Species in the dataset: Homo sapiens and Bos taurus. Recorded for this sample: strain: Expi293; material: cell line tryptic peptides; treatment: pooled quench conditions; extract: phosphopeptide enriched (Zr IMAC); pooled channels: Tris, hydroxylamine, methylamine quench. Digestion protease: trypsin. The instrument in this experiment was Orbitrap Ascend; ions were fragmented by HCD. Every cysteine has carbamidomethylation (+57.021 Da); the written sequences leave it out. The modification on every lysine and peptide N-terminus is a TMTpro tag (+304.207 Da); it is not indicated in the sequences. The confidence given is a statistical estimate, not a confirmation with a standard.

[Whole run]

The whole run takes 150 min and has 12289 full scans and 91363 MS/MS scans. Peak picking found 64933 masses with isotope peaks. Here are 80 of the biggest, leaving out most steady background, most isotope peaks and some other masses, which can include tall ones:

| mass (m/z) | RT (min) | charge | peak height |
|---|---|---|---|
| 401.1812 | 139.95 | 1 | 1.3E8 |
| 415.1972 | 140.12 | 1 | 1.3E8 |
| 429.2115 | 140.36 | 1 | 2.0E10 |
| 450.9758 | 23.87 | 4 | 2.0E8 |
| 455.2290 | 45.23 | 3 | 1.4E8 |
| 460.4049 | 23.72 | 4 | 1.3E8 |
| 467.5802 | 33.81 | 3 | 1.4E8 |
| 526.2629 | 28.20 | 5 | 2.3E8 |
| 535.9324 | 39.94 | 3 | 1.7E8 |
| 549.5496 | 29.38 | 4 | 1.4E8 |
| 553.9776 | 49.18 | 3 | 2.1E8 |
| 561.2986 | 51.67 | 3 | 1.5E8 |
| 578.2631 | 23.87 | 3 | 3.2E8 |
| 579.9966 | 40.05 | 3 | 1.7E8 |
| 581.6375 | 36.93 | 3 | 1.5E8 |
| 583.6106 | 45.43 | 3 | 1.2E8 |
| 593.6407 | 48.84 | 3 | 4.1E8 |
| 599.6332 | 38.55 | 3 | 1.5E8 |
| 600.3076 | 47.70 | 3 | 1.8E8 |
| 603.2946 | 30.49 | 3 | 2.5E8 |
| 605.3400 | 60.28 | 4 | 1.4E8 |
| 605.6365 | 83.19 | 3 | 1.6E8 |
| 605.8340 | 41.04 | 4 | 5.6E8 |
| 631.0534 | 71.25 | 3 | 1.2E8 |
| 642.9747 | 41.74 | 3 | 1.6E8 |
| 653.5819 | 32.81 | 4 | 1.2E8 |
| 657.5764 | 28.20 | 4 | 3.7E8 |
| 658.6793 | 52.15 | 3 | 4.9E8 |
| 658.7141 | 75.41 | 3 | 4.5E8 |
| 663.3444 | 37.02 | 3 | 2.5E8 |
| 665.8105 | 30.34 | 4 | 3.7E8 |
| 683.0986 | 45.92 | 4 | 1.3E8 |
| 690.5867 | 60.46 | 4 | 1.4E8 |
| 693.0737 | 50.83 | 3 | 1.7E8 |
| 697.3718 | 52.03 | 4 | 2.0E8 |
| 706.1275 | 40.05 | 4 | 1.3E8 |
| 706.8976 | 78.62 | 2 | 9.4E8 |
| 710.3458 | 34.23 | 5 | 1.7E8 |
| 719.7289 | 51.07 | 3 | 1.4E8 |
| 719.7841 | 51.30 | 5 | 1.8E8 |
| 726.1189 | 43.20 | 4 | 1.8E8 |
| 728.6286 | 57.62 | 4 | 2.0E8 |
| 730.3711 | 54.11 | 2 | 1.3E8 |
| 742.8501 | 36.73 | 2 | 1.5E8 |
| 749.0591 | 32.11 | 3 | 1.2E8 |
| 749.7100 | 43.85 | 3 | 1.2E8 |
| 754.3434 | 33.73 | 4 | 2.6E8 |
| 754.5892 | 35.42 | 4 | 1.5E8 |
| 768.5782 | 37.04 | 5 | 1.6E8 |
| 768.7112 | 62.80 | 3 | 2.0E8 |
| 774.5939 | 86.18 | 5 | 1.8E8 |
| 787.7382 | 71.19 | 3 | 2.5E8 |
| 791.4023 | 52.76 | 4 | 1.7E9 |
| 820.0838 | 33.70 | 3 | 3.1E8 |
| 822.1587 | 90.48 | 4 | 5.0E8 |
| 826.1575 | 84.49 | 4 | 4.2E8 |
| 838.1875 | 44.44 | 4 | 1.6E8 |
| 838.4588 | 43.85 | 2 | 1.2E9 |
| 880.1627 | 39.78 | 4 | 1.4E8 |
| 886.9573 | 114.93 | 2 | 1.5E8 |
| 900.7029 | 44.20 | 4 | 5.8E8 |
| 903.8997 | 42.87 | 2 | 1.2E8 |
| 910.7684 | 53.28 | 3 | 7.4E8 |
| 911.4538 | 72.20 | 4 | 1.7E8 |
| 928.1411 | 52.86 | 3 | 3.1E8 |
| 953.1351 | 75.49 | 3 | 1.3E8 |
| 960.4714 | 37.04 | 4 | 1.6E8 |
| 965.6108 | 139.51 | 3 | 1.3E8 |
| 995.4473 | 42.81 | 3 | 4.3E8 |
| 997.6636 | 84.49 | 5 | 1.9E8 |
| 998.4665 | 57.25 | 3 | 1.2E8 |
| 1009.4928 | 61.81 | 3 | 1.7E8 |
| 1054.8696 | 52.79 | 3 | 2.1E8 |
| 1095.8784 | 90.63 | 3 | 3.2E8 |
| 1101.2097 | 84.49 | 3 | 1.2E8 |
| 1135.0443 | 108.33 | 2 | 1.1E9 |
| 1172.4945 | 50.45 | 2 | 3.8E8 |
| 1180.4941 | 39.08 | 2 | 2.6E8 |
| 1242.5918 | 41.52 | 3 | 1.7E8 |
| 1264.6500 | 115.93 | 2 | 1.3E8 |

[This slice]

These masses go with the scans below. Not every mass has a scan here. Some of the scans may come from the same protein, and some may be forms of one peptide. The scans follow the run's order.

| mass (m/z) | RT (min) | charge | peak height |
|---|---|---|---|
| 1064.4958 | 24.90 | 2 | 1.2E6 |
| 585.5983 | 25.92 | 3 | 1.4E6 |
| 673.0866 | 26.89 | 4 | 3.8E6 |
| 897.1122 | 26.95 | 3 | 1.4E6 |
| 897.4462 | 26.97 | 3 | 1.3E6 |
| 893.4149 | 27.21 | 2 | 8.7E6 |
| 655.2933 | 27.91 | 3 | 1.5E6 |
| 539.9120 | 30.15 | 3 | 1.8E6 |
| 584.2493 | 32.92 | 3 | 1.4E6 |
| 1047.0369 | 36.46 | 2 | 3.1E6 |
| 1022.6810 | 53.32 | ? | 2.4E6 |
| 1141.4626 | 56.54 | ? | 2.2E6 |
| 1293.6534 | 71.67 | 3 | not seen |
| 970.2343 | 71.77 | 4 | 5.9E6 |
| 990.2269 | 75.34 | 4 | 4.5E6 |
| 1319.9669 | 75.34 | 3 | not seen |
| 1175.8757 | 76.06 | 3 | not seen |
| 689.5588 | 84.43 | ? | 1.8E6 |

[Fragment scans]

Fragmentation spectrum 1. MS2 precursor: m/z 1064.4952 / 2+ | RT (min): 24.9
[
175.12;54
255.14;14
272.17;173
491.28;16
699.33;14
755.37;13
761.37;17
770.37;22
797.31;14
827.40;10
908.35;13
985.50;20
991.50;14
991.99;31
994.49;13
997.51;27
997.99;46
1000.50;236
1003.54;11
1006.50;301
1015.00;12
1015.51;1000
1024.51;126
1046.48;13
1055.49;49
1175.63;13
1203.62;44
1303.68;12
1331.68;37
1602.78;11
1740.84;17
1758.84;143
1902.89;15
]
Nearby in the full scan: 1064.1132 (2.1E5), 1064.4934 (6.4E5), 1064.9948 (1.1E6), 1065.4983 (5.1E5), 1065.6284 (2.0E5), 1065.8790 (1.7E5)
Leading candidate: ADREVQAEQPSSSS(ph)PR, likely; ADREVQAEQPSSS(ph)SPR, long shot
The doubt is over which residue is modified.
Matched peaks under the best match: {"y1": 175.12, "y2": 272.17, "y7": 797.31, "b2": 491.28, "b6": 1003.54, "b8": 1203.62, "b9": 1331.68, "b12": 1602.78, "y2-NH3": 255.14, "y7-H3PO4": 699.33, "y8-H3PO4": 827.40, "y8-NH3": 908.35, "y14-H3PO4++": 770.37, "b14-H3PO4": 1758.84, "a8": 1175.63, "a9": 1303.68, "p-H3PO4++": 1015.51, "p-H2O++": 1055.49}

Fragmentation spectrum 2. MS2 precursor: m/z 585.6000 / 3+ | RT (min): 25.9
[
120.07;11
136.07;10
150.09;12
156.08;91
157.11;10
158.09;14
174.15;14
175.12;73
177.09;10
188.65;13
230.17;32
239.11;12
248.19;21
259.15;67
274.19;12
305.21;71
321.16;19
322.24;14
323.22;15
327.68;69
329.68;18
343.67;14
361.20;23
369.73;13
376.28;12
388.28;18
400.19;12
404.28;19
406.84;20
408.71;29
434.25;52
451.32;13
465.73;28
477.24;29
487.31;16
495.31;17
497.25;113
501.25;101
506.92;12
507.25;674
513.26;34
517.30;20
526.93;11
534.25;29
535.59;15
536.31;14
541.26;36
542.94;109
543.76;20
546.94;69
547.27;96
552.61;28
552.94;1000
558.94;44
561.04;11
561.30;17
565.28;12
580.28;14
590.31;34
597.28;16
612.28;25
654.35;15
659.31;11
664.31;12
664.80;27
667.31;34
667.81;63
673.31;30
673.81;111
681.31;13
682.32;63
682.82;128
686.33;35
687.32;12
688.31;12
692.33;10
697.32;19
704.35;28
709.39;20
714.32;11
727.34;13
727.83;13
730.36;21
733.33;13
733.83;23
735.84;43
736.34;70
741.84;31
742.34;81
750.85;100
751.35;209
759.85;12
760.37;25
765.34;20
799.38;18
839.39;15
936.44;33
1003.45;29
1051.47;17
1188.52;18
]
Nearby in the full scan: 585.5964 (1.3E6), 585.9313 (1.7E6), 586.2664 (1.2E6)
Leading candidate: ES(ph)SNPSDRWRH, likely; ESS(ph)NPSDRWRH, long shot
The doubt is over which residue is modified.
Matched peaks under the best match: {"y1": 156.08, "y4": 654.35, "y4++": 327.68, "y7++": 477.24, "y8++": 534.25, "b1": 434.25, "y6-NH3": 839.39, "y7-NH3": 936.44, "y10-H3PO4++": 612.28, "b3-H3PO4": 590.31, "b4-H3PO4": 704.35, "b7-H3PO4": 1003.45, "b8-H3PO4++": 580.28, "p-H3PO4+++": 552.94, "cleaved tag": 305.21}

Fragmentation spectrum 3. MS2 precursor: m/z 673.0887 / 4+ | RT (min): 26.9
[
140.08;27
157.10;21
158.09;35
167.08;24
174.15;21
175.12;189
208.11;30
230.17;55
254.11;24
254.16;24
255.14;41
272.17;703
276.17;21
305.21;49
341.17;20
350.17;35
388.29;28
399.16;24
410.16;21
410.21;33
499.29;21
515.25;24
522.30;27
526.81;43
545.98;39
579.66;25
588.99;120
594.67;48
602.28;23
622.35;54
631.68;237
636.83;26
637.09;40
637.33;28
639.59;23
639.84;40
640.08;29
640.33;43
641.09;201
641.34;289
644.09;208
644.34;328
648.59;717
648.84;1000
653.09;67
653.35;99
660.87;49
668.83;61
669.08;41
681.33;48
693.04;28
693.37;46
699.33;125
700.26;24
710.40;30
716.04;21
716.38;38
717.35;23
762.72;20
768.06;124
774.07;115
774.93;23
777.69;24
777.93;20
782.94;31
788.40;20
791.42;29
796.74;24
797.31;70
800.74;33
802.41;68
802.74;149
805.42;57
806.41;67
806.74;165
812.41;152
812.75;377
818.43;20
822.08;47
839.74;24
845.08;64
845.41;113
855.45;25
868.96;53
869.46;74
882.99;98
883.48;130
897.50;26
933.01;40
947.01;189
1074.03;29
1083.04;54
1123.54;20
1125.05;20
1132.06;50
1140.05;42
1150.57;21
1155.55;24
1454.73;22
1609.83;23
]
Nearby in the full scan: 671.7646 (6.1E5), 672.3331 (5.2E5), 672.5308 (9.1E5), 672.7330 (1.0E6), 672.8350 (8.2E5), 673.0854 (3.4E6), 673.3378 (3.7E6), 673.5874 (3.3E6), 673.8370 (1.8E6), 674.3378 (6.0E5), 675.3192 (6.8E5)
Leading candidate: EKADREVQAEQPSSSS(ph)PR, very likely
Matched peaks: {"y1": 175.12, "y2": 272.17, "y6": 700.26, "y7": 797.31, "y7++": 399.16, "b4++": 526.81, "b8++": 782.94, "b8+++": 522.30, "b9+++": 545.98, "b10++": 882.99, "b10+++": 588.99, "b11++": 947.01, "b11+++": 631.68, "b13+++": 693.04, "y1-NH3": 158.09, "y2-H2O": 254.16, "y2-NH3": 255.14, "y5-H3PO4": 515.25, "y6-H3PO4": 602.28, "y7-H3PO4": 699.33, "y7-H3PO4++": 350.17, "b6-NH3++": 660.87, "b7-NH3++": 710.40, "p-H3PO4++++": 648.59, "p-NH3++++": 668.83, "cleaved tag": 305.21, "p-H3PO4++++ iso1": 648.84, "p-NH3++++ iso1": 669.08, "b13+++ iso1": 693.37, "b10++ iso1": 883.48}

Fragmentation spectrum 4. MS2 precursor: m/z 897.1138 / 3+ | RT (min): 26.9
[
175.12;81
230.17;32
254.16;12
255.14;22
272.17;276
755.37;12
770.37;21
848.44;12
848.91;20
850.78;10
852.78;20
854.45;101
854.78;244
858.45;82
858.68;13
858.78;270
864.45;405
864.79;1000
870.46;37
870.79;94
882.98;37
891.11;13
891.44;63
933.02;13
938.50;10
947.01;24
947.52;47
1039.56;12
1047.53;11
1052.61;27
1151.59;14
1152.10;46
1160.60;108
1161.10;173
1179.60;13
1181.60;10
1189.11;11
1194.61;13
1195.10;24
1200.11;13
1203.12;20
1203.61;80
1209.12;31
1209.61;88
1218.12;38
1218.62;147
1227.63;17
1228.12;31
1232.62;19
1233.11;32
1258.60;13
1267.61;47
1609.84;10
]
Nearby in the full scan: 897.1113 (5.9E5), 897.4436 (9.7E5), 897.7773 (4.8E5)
Same neutral mass as scan 3, at another charge and at about the same time. Recurring here: that scan's b10++, b11++, y1 and y2.
Leading candidate: EKADREVQAEQPSSSS(ph)PR, likely; EKADREVQAEQPS(ph)SSSPR, long shot; EKADREVQAEQPSS(ph)SSPR, long shot
The doubt is over which residue is modified.
Matched peaks under the best match: {"y1": 175.12, "y2": 272.17, "b4": 1052.61, "b10++": 882.98, "b11++": 947.01, "y2-H2O": 254.16, "y2-NH3": 255.14, "y14-H3PO4++": 770.37, "b11-NH3++": 938.50, "b16-H3PO4++": 1160.60, "b17-H3PO4++": 1209.12, "p-H3PO4+++": 864.45, "p-H2O+++": 891.11, "p-NH3+++": 891.44, "p-H3PO4+++ iso1": 864.79, "b11++ iso1": 947.52, "b16-H3PO4++ iso1": 1161.10}

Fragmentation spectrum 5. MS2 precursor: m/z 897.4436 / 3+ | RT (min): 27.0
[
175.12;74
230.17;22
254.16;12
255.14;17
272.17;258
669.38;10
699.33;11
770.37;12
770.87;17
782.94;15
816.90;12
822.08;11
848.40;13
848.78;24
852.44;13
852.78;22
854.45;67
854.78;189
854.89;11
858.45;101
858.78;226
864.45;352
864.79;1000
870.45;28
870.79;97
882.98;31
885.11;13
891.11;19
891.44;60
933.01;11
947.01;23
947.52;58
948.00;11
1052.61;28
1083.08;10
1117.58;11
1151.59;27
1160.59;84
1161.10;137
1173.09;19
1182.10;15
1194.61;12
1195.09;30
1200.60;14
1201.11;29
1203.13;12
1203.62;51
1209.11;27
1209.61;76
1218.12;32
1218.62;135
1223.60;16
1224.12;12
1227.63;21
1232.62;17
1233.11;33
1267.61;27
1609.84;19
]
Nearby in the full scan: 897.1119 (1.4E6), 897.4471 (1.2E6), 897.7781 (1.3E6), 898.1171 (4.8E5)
Leading candidate: EKADREVQAEQPSSSS(ph)PR selected as M+1, likely; EKADREVQAEQPS(ph)SSSPR selected as M+1, long shot; EKADREVQAEQPSS(ph)SSPR selected as M+1, long shot
The doubt is over which residue is modified.
Matched peaks under the best match: {"y1": 175.12, "y2": 272.17, "b4": 1052.61, "b6++": 669.38, "b8++": 782.94, "b10++": 882.98, "b11++": 947.01, "y2-H2O": 254.16, "y2-NH3": 255.14, "y7-H3PO4": 699.33, "y14-H3PO4++": 770.37, "b15-NH3++": 1117.58, "b16-H3PO4++": 1160.59, "b16-H2O++": 1200.60, "b17-H3PO4++": 1209.11, "p-H3PO4+++": 864.45, "p-H2O+++": 891.11, "p-NH3+++": 891.44, "y14-H3PO4++ iso1": 770.87, "p-H3PO4+++ iso1": 864.79, "b11++ iso1": 947.52, "b16-H3PO4++ iso1": 1161.10, "b16-H2O++ iso1": 1201.11, "b17-H3PO4++ iso1": 1209.61}

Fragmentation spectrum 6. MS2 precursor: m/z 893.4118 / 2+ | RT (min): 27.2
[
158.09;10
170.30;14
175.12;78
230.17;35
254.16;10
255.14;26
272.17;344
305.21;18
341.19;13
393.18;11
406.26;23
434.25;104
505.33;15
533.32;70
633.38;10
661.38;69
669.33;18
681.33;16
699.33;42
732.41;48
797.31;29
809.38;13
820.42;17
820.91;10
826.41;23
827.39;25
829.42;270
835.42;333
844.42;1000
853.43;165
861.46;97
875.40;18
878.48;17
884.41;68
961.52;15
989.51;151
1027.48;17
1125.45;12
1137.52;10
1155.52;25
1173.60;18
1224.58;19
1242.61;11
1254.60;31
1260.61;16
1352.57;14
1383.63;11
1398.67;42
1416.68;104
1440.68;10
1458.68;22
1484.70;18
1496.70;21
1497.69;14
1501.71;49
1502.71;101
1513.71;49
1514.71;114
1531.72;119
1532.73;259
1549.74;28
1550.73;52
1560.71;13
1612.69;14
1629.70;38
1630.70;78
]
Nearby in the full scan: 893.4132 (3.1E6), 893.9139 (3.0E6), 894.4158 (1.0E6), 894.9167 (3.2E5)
Against scan 3, this peptide measures about 903.52 Da lighter. Recurring here: scan 3's y1, y2 and y7.
Leading candidate: EVQAEQPSSSS(ph)PR, very likely
Matched peaks: {"y1": 175.12, "y2": 272.17, "y7": 797.31, "y10": 1125.45, "y12": 1352.57, "b1": 434.25, "b2": 533.32, "b3": 661.38, "b4": 732.41, "b5": 861.46, "b6": 989.51, "b8": 1173.60, "y1-NH3": 158.09, "y2-H2O": 254.16, "y2-NH3": 255.14, "y3-H3PO4": 341.19, "y7-H3PO4": 699.33, "y8-H3PO4": 827.39, "y10-H3PO4": 1027.48, "y11-H3PO4": 1155.52, "y12-H3PO4": 1254.60, "b9-H2O": 1242.61, "b11-H3PO4": 1416.68, "a1": 406.26, "a2": 505.33, "a3": 633.38, "a6": 961.52, "p-H3PO4++": 844.42, "p-H2O++": 884.41, "cleaved tag": 305.21}

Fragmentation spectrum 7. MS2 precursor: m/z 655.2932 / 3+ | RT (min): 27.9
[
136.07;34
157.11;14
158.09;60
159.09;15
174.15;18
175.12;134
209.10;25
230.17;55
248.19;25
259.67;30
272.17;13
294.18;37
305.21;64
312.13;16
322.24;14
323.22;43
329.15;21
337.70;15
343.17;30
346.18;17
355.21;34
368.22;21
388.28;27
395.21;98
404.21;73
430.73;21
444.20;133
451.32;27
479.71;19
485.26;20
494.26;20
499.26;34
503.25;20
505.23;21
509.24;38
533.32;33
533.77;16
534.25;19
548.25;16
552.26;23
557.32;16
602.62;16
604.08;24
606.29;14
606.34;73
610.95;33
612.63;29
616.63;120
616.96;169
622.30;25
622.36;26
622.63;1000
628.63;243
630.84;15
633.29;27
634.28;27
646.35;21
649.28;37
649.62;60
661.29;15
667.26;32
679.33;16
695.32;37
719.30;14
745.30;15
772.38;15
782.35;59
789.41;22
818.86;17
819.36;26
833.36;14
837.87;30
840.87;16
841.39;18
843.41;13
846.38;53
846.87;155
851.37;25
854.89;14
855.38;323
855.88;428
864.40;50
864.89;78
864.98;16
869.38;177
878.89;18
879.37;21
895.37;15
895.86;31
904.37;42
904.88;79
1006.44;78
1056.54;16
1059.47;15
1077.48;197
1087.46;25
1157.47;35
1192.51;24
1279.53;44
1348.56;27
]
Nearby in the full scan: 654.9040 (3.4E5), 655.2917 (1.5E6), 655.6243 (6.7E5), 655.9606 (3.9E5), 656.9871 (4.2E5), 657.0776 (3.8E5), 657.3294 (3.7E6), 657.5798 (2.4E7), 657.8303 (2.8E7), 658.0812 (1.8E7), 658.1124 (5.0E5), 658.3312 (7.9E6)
Leading candidate: GRS(ph)SDAHSSWYNGR, near certain
Matched peaks: {"y1": 175.12, "y3": 346.18, "y4": 509.24, "y5": 695.32, "y6": 782.35, "y7": 869.38, "y8": 1006.44, "y9": 1077.48, "y10": 1192.51, "y11": 1279.53, "b2++": 259.67, "b3++": 343.17, "b5++": 444.20, "b6++": 479.71, "b7++": 548.25, "y1-H2O": 157.11, "y1-NH3": 158.09, "y3-NH3": 329.15, "y7-H2O": 851.37, "y9-H2O": 1059.47, "y12-H3PO4": 1348.56, "b3-H3PO4++": 294.18, "b4-H3PO4++": 337.70, "b5-H3PO4": 789.41, "b5-H3PO4++": 395.21, "b6-H3PO4++": 430.73, "b7-H3PO4++": 499.26, "b10-H2O++": 719.30, "p-H3PO4+++": 622.63, "p-H2O+++": 649.28, "p-NH3+++": 649.62, "int AH": 209.10, "int HSS": 312.13, "imm. Y": 136.07, "imm. W": 159.09, "cleaved tag": 305.21}

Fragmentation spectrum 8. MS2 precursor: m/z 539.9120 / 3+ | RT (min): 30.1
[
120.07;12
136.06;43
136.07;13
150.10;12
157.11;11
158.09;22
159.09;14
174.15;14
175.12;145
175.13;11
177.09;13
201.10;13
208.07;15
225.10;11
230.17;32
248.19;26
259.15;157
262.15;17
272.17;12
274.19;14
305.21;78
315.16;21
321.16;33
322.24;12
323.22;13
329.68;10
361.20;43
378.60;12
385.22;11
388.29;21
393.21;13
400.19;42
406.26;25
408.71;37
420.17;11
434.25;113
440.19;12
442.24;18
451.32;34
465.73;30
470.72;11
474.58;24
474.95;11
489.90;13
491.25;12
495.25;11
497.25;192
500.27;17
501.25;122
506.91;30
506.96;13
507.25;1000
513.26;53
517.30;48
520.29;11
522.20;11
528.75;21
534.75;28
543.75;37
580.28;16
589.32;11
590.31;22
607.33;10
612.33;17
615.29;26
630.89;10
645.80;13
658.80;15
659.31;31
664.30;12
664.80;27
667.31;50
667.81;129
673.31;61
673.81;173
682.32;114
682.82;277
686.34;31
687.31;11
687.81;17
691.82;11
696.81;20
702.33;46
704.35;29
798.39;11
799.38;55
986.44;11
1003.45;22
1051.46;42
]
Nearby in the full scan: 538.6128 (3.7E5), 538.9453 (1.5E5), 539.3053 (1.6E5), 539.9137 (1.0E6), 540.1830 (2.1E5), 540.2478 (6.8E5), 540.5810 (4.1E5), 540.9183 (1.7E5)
Leading candidate: ESS(ph)NPSDRWR, toss-up; ES(ph)SNPSDRWR, toss-up
The doubt is over which residue is modified.
Matched peaks under the best match: {"y1": 175.12, "y2": 361.20, "y3": 517.30, "y3++": 259.15, "y6++": 408.71, "y7++": 465.73, "b1": 434.25, "y1-H2O": 157.11, "y1-NH3": 158.09, "y3-NH3": 500.27, "y4-NH3": 615.29, "y5-NH3": 702.33, "y6-H2O": 798.39, "y6-NH3": 799.38, "y6-NH3++": 400.19, "y9-H3PO4++": 543.75, "b3-H3PO4": 590.31, "b4-H3PO4": 704.35, "b7-H3PO4": 1003.45, "b8-H3PO4++": 580.28, "a1": 406.26, "p-H3PO4+++": 507.25, "imm. W": 159.09, "cleaved tag": 305.21}

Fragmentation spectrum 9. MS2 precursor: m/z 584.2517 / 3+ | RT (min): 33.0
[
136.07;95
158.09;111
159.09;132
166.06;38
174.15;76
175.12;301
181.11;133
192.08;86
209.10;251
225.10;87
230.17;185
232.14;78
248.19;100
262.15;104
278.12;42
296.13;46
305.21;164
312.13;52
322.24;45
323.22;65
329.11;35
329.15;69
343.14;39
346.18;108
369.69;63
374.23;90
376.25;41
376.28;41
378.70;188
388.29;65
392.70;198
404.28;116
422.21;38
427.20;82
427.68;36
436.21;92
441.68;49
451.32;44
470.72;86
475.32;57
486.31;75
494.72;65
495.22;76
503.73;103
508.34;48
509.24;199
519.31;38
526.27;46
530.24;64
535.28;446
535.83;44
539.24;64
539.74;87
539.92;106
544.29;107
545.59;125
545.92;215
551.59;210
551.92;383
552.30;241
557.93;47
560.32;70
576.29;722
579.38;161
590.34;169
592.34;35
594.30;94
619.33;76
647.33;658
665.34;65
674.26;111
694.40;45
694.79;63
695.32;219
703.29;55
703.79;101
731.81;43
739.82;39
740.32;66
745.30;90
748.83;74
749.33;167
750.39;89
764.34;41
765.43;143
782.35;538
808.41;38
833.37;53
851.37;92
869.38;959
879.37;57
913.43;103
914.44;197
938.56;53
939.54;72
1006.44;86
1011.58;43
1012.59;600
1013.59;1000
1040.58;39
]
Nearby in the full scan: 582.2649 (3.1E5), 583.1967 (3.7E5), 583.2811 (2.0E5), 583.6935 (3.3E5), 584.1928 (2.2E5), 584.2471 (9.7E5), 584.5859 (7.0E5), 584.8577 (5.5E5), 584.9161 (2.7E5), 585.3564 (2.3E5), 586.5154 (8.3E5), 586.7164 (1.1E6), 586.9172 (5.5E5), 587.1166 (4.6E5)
Against scan 7, the neutral mass is about 213.12 Da lighter. Recurring here: scan 7's y1, y3, y4, y5, y6, y7 and y8. Shifted by that mass, divided by the ion's charge: that scan's b7++ to 441.68 (b5++ here).
Leading candidate: S(ph)SDAHSSWYNGR, likely; SS(ph)DAHSSWYNGR, long shot
The doubt is over which residue is modified.
Matched peaks under the best match: {"y1": 175.12, "y2": 232.14, "y3": 346.18, "y4": 509.24, "y5": 695.32, "y6": 782.35, "y7": 869.38, "y8": 1006.44, "y8++": 503.73, "y9++": 539.24, "b3": 674.26, "b4": 745.30, "b5++": 441.68, "b9++": 703.29, "y1-NH3": 158.09, "y3-NH3": 329.15, "y6-H2O": 764.34, "y7-H2O": 851.37, "y8-H2O++": 494.72, "y8-NH3++": 495.22, "y9-H2O++": 530.24, "b3-H3PO4": 576.29, "b4-H3PO4": 647.33, "b5-H3PO4++": 392.70, "b6-H3PO4++": 436.21, "p-H3PO4+++": 551.59, "int AH-CO": 181.11, "int AH": 209.10, "int HS": 225.10, "int AHS-H2O": 278.12, "int AHS": 296.13, "int HSS": 312.13, "imm. Y": 136.07, "imm. W": 159.09, "cleaved tag": 305.21, "p-H3PO4+++ iso1": 551.92}

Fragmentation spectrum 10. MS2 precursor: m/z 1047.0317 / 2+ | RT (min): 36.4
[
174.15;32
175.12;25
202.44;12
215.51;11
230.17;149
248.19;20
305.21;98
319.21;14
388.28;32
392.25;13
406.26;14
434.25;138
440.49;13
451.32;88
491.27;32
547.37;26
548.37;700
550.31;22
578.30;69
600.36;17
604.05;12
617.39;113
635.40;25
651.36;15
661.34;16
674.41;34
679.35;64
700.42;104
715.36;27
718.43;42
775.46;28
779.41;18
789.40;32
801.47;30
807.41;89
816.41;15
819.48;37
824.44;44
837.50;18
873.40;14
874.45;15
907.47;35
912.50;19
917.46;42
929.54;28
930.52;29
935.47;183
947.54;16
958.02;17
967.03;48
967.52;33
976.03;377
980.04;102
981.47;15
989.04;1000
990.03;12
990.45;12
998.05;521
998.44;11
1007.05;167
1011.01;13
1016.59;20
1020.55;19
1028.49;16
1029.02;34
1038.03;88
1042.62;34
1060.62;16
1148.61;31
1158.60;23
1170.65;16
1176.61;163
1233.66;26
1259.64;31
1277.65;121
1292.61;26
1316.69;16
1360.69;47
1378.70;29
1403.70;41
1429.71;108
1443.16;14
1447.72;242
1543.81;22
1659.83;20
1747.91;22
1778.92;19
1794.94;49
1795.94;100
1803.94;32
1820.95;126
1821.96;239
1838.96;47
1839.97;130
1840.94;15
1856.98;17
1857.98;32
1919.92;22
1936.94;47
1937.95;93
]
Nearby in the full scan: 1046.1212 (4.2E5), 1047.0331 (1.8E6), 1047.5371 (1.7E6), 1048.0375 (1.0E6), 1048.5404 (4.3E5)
Leading candidate: EGSTQQLQTTS(ph)PK, near certain
Matched peaks: {"y1": 451.32, "y2": 548.37, "y3": 715.36, "y4": 816.41, "y5": 917.46, "y7": 1158.60, "b1": 434.25, "b2": 491.27, "b3": 578.30, "b4": 679.35, "b5": 807.41, "b6": 935.47, "b8": 1176.61, "b9": 1277.65, "b10": 1378.70, "y3-H3PO4": 617.39, "y4-H3PO4": 718.43, "y5-H3PO4": 819.48, "y6-H3PO4": 947.54, "y6-NH3": 1028.49, "y7-H3PO4": 1060.62, "b4-H2O": 661.34, "b5-H2O": 789.40, "b9-H2O": 1259.64, "b10-H2O": 1360.69, "b11-H3PO4": 1447.72, "a1": 406.26, "a3": 550.31, "a4": 651.36, "a5": 779.41, "a6": 907.47, "a8": 1148.61, "p-H3PO4++": 998.05, "p-H2O++": 1038.03, "cleaved tag": 305.21}

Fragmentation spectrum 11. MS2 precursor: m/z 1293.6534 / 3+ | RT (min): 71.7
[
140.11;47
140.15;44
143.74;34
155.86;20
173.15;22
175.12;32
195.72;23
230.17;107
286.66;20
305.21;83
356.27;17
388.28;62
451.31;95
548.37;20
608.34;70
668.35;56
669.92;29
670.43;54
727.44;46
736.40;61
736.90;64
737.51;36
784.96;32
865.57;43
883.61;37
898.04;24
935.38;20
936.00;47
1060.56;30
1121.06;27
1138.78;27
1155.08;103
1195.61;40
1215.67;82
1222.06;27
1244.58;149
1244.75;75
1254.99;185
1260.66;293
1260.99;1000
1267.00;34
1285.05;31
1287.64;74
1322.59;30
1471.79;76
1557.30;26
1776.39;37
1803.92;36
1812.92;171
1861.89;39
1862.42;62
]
Leading candidate: FTDKDQQPS(ph)GSEGEDDDAEAALKK selected as M+1, toss-up; FTDKDQQPSGS(ph)EGEDDDAEAALKK selected as M+1, long shot
The doubt is over which residue is modified.
Matched peaks under the best match: {"y1": 451.31, "y2": 883.61, "y5": 1138.78, "y7++": 669.92, "y8++": 727.44, "y9++": 784.96, "b3": 668.35, "b5": 1215.67, "b5++": 608.34, "b7": 1471.79, "b7++": 736.40, "y17-H3PO4++": 1155.08, "b11-H2O": 1861.89, "p-H3PO4+++": 1260.66, "p-NH3+++": 1287.64, "cleaved tag": 305.21, "y7++ iso1": 670.43, "b7++ iso1": 736.90}

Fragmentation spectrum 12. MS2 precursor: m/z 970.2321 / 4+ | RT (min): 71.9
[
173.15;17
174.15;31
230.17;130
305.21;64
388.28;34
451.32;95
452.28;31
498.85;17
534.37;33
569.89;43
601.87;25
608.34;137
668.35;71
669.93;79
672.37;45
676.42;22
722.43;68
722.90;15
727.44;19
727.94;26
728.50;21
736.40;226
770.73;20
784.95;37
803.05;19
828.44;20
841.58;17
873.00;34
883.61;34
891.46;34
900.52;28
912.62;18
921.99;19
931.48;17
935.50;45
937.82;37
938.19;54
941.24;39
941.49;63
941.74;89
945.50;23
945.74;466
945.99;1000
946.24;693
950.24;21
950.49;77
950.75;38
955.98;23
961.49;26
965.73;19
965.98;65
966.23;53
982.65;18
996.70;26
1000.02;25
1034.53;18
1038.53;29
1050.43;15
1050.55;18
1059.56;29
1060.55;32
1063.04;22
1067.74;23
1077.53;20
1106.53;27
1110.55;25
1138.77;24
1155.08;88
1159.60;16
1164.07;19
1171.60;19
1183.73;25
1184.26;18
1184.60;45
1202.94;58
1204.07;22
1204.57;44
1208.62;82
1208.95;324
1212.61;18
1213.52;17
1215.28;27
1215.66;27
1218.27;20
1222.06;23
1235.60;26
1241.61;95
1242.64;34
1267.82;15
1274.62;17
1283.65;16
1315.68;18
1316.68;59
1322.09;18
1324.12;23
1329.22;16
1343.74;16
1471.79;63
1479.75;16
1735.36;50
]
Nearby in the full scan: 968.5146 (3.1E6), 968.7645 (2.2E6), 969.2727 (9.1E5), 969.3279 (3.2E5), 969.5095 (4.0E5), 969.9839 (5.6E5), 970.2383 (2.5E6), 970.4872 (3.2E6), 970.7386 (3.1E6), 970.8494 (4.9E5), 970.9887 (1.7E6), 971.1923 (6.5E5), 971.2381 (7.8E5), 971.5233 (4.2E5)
Leading candidate: FTDKDQQPSGS(ph)EGEDDDAEAALKK, near certain
Matched peaks: {"y1": 451.32, "y2": 883.61, "y3": 996.70, "y3++": 498.85, "y4": 1067.74, "y4++": 534.37, "y5": 1138.77, "y5++": 569.89, "y6": 1267.82, "y7++": 669.93, "y8++": 727.44, "y9++": 784.95, "y12++": 935.50, "y13++": 1000.02, "y17++": 1204.07, "y17+++": 803.05, "b1": 452.28, "b3": 668.35, "b5++": 608.34, "b6": 1343.74, "b6++": 672.37, "b7": 1471.79, "b7++": 736.40, "b9++": 828.44, "y14-H3PO4++": 1034.53, "y15-H3PO4++": 1063.04, "y17-H3PO4++": 1155.08, "b11-H3PO4++": 891.46, "b12-H3PO4++": 955.98, "b15-H3PO4++": 1106.53, "p-H3PO4++++": 945.74, "p-H2O++++": 965.73, "p-NH3++++": 965.98, "cleaved tag": 305.21, "y8++ iso1": 727.94, "p-H3PO4++++ iso1": 945.99, "p-H3PO4++++ iso2": 946.24, "p-NH3++++ iso1": 966.23, "y17++ iso1": 1204.57}

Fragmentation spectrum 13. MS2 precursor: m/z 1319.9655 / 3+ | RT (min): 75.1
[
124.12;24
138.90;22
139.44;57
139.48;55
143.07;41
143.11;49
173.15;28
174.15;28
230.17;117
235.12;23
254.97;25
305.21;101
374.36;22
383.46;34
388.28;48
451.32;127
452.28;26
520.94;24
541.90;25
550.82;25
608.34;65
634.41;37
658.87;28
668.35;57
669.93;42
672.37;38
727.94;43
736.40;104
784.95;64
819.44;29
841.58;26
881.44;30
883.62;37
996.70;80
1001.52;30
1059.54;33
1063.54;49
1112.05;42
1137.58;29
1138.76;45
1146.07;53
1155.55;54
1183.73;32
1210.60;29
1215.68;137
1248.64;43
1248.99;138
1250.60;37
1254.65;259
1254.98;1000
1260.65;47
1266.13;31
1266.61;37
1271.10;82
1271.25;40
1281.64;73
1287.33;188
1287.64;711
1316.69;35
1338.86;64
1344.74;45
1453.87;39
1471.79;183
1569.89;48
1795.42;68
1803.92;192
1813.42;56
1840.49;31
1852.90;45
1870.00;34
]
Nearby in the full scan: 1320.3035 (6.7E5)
Against scan 12, this peptide measures about 79.98 Da heavier. The peaks in common include scan 12's b7, b7++, y1, y2, y3, y5, y7++ and y9++.
Leading candidate: FTDKDQQPS(ph)GS(ph)EGEDDDAEAALKK, near certain
Matched peaks: {"y1": 451.32, "y2": 883.62, "y3": 996.70, "y5": 1138.76, "y6++": 634.41, "y7": 1338.86, "y7++": 669.93, "y8": 1453.87, "y9++": 784.95, "y12": 1870.00, "b1": 452.28, "b3": 668.35, "b4++": 550.82, "b5": 1215.68, "b5++": 608.34, "b6++": 672.37, "b7": 1471.79, "b7++": 736.40, "b9-H3PO4++": 819.44, "cleaved tag": 305.21}

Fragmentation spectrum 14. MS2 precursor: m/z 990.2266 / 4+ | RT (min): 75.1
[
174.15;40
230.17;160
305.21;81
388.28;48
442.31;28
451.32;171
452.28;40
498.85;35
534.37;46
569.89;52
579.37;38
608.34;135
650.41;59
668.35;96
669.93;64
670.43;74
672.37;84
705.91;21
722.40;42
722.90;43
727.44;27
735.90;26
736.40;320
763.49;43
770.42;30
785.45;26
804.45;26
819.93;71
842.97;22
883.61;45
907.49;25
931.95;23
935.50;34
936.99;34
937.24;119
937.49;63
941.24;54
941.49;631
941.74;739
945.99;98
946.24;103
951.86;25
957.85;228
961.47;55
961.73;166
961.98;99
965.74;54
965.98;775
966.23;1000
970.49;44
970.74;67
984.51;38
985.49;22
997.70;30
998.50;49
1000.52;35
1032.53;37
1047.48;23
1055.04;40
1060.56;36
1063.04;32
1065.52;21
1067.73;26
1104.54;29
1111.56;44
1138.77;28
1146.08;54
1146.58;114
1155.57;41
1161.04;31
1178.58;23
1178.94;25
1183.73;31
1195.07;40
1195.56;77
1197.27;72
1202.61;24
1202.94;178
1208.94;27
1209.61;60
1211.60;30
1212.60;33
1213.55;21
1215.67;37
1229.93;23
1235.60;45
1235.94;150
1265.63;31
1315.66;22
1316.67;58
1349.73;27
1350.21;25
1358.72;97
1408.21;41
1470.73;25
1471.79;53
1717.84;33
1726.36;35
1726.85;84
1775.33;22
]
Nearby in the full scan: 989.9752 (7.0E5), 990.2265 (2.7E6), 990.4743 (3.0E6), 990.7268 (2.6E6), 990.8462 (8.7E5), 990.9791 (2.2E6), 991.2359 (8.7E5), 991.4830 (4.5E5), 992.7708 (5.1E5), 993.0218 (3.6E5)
Same neutral mass as scan 13, at another charge and at about the same time. Shared peaks include scan 13's b5++, b6++, b7, b7++, y1, y2, y5 and y7++.
Leading candidate: FTDKDQQPS(ph)GS(ph)EGEDDDAEAALKK, near certain
Matched peaks: {"y1": 451.32, "y2": 883.61, "y2++": 442.31, "y3++": 498.85, "y4": 1067.73, "y4++": 534.37, "y5": 1138.77, "y5++": 569.89, "y7++": 669.93, "y8++": 727.44, "y12++": 935.50, "b1": 452.28, "b3": 668.35, "b5": 1215.67, "b5++": 608.34, "b6++": 672.37, "b7": 1471.79, "b7++": 736.40, "y15-H3PO4++": 1063.04, "y17-H3PO4++": 1195.07, "b9-H2O": 1717.84, "p-H3PO4++++": 965.74, "cleaved tag": 305.21, "y7++ iso1": 670.43, "y17-H3PO4++ iso1": 1195.56}

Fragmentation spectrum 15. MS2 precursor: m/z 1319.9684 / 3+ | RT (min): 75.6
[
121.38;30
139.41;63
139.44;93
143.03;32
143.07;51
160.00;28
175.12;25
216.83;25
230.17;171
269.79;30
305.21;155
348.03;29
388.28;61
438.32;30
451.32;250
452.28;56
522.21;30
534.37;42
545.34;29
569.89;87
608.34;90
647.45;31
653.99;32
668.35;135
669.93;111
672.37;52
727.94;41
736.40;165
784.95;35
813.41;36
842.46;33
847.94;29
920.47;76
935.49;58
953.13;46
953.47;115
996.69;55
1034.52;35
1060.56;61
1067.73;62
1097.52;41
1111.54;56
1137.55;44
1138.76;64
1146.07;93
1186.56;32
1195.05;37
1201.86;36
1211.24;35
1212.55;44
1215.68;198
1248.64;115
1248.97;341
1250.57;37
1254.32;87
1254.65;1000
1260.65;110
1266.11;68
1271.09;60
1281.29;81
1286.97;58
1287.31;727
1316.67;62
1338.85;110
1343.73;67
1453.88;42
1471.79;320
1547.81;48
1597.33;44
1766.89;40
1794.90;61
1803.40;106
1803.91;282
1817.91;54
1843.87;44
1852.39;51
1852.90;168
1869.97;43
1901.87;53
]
Same neutral mass as scan 14, at another charge and at about the same time. The peaks in common include that scan's b7++, y1, y4, y4++, y5, y5++, y7++ and y12++.
Leading candidate: FTDKDQQPS(ph)GS(ph)EGEDDDAEAALKK, near certain
Matched peaks: {"y1": 451.32, "y3": 996.69, "y4": 1067.73, "y4++": 534.37, "y5": 1138.76, "y5++": 569.89, "y7": 1338.85, "y7++": 669.93, "y8": 1453.88, "y9++": 784.95, "y10++": 842.46, "y12": 1869.97, "y12++": 935.49, "y21+++": 1097.52, "b1": 452.28, "b3": 668.35, "b5": 1215.68, "b5++": 608.34, "b6": 1343.73, "b6++": 672.37, "b7": 1471.79, "b7++": 736.40, "y14-H3PO4++": 1034.52, "y17-H3PO4++": 1195.05, "b10-H3PO4++": 847.94, "p-H3PO4+++": 1287.31, "cleaved tag": 305.21}

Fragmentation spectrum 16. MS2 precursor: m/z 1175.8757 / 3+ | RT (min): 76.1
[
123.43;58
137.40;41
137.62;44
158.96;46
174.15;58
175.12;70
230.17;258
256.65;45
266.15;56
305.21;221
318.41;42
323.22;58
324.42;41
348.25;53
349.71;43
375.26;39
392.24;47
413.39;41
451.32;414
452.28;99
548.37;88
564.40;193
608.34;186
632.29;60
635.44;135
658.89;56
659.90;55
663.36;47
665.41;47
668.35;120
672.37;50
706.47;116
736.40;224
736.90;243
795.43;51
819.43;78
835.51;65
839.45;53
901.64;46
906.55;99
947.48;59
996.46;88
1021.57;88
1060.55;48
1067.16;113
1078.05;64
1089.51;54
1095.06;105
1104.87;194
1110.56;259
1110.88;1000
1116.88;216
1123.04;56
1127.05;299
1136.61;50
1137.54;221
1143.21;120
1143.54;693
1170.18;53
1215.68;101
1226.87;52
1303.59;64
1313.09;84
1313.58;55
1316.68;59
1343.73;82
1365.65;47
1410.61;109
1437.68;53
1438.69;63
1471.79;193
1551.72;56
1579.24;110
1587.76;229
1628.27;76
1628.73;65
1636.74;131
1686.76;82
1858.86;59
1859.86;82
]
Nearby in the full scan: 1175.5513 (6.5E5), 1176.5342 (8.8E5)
Compared with scan 12, this peptide measures about 352.29 Da lighter. The peaks in common include scan 12's b1, b3, b5++, b6, b6++, b7, b7++ and y1.
Leading candidate: FTDKDQQPS(ph)GS(ph)EGEDDDAEAALK, near certain
Matched peaks: {"y1": 451.32, "y2": 564.40, "y3": 635.44, "y4": 706.47, "y5": 835.51, "y6": 906.55, "y7": 1021.57, "y8": 1136.61, "y11": 1437.68, "b1": 452.28, "b3": 668.35, "b5": 1215.68, "b5++": 608.34, "b6": 1343.73, "b6++": 672.37, "b7": 1471.79, "b7++": 736.40, "b6-H2O++": 663.36, "b9-H3PO4++": 819.43, "p-H3PO4+++": 1143.21, "p-NH3+++": 1170.18, "cleaved tag": 305.21, "b7++ iso1": 736.90, "y11 iso1": 1438.69}

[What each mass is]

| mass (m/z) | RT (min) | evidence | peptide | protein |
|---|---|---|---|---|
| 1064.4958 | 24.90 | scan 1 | ADREVQAEQPSSSS(ph)PR (site uncertain) | RBMX2 |
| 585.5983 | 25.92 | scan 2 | ES(ph)SNPSDRWRH (site uncertain) | RBMX2 |
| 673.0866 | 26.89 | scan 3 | EKADREVQAEQPSSSS(ph)PR | RBMX2 |
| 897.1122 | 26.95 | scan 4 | EKADREVQAEQPSSSS(ph)PR (site uncertain) | RBMX2 |
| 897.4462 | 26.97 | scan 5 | EKADREVQAEQPSSSS(ph)PR selected as M+1 (site uncertain) | RBMX2 |
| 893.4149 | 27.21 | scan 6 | EVQAEQPSSSS(ph)PR | RBMX2 |
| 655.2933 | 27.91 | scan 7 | GRS(ph)SDAHSSWYNGR | RBMX2 |
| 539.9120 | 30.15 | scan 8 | ESS(ph)NPSDRWR (site uncertain) | RBMX2 |
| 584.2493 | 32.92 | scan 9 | S(ph)SDAHSSWYNGR (site uncertain) | RBMX2 |
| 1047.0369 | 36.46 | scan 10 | EGSTQQLQTTS(ph)PK | RBM26 |
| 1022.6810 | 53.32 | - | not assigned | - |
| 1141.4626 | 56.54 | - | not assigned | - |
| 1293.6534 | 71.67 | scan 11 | FTDKDQQPS(ph)GSEGEDDDAEAALKK selected as M+1 (site uncertain) | THUMPD1 |
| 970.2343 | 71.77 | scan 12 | FTDKDQQPSGS(ph)EGEDDDAEAALKK | THUMPD1 |
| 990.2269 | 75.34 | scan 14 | FTDKDQQPS(ph)GS(ph)EGEDDDAEAALKK | THUMPD1 |
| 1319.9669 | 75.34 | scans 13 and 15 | FTDKDQQPS(ph)GS(ph)EGEDDDAEAALKK | THUMPD1 |
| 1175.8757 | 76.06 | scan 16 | FTDKDQQPS(ph)GS(ph)EGEDDDAEAALK | THUMPD1 |
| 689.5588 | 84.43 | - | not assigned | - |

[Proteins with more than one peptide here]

- Scans 1, 2, 3, 4, 5, 6, 7, 8 and 9: 7 peptides of RNA-binding motif protein, X-linked 2 (RBMX2, Q9Y388). These scans cover residues 173-190, 270-283 and 312-322 of its 322 residues.
- Scans 11, 12, 13, 14, 15 and 16: 2 peptides of THUMP domain-containing protein 1 (THUMPD1, Q9NXG2). These scans cover residues 78-101 of its 353 residues.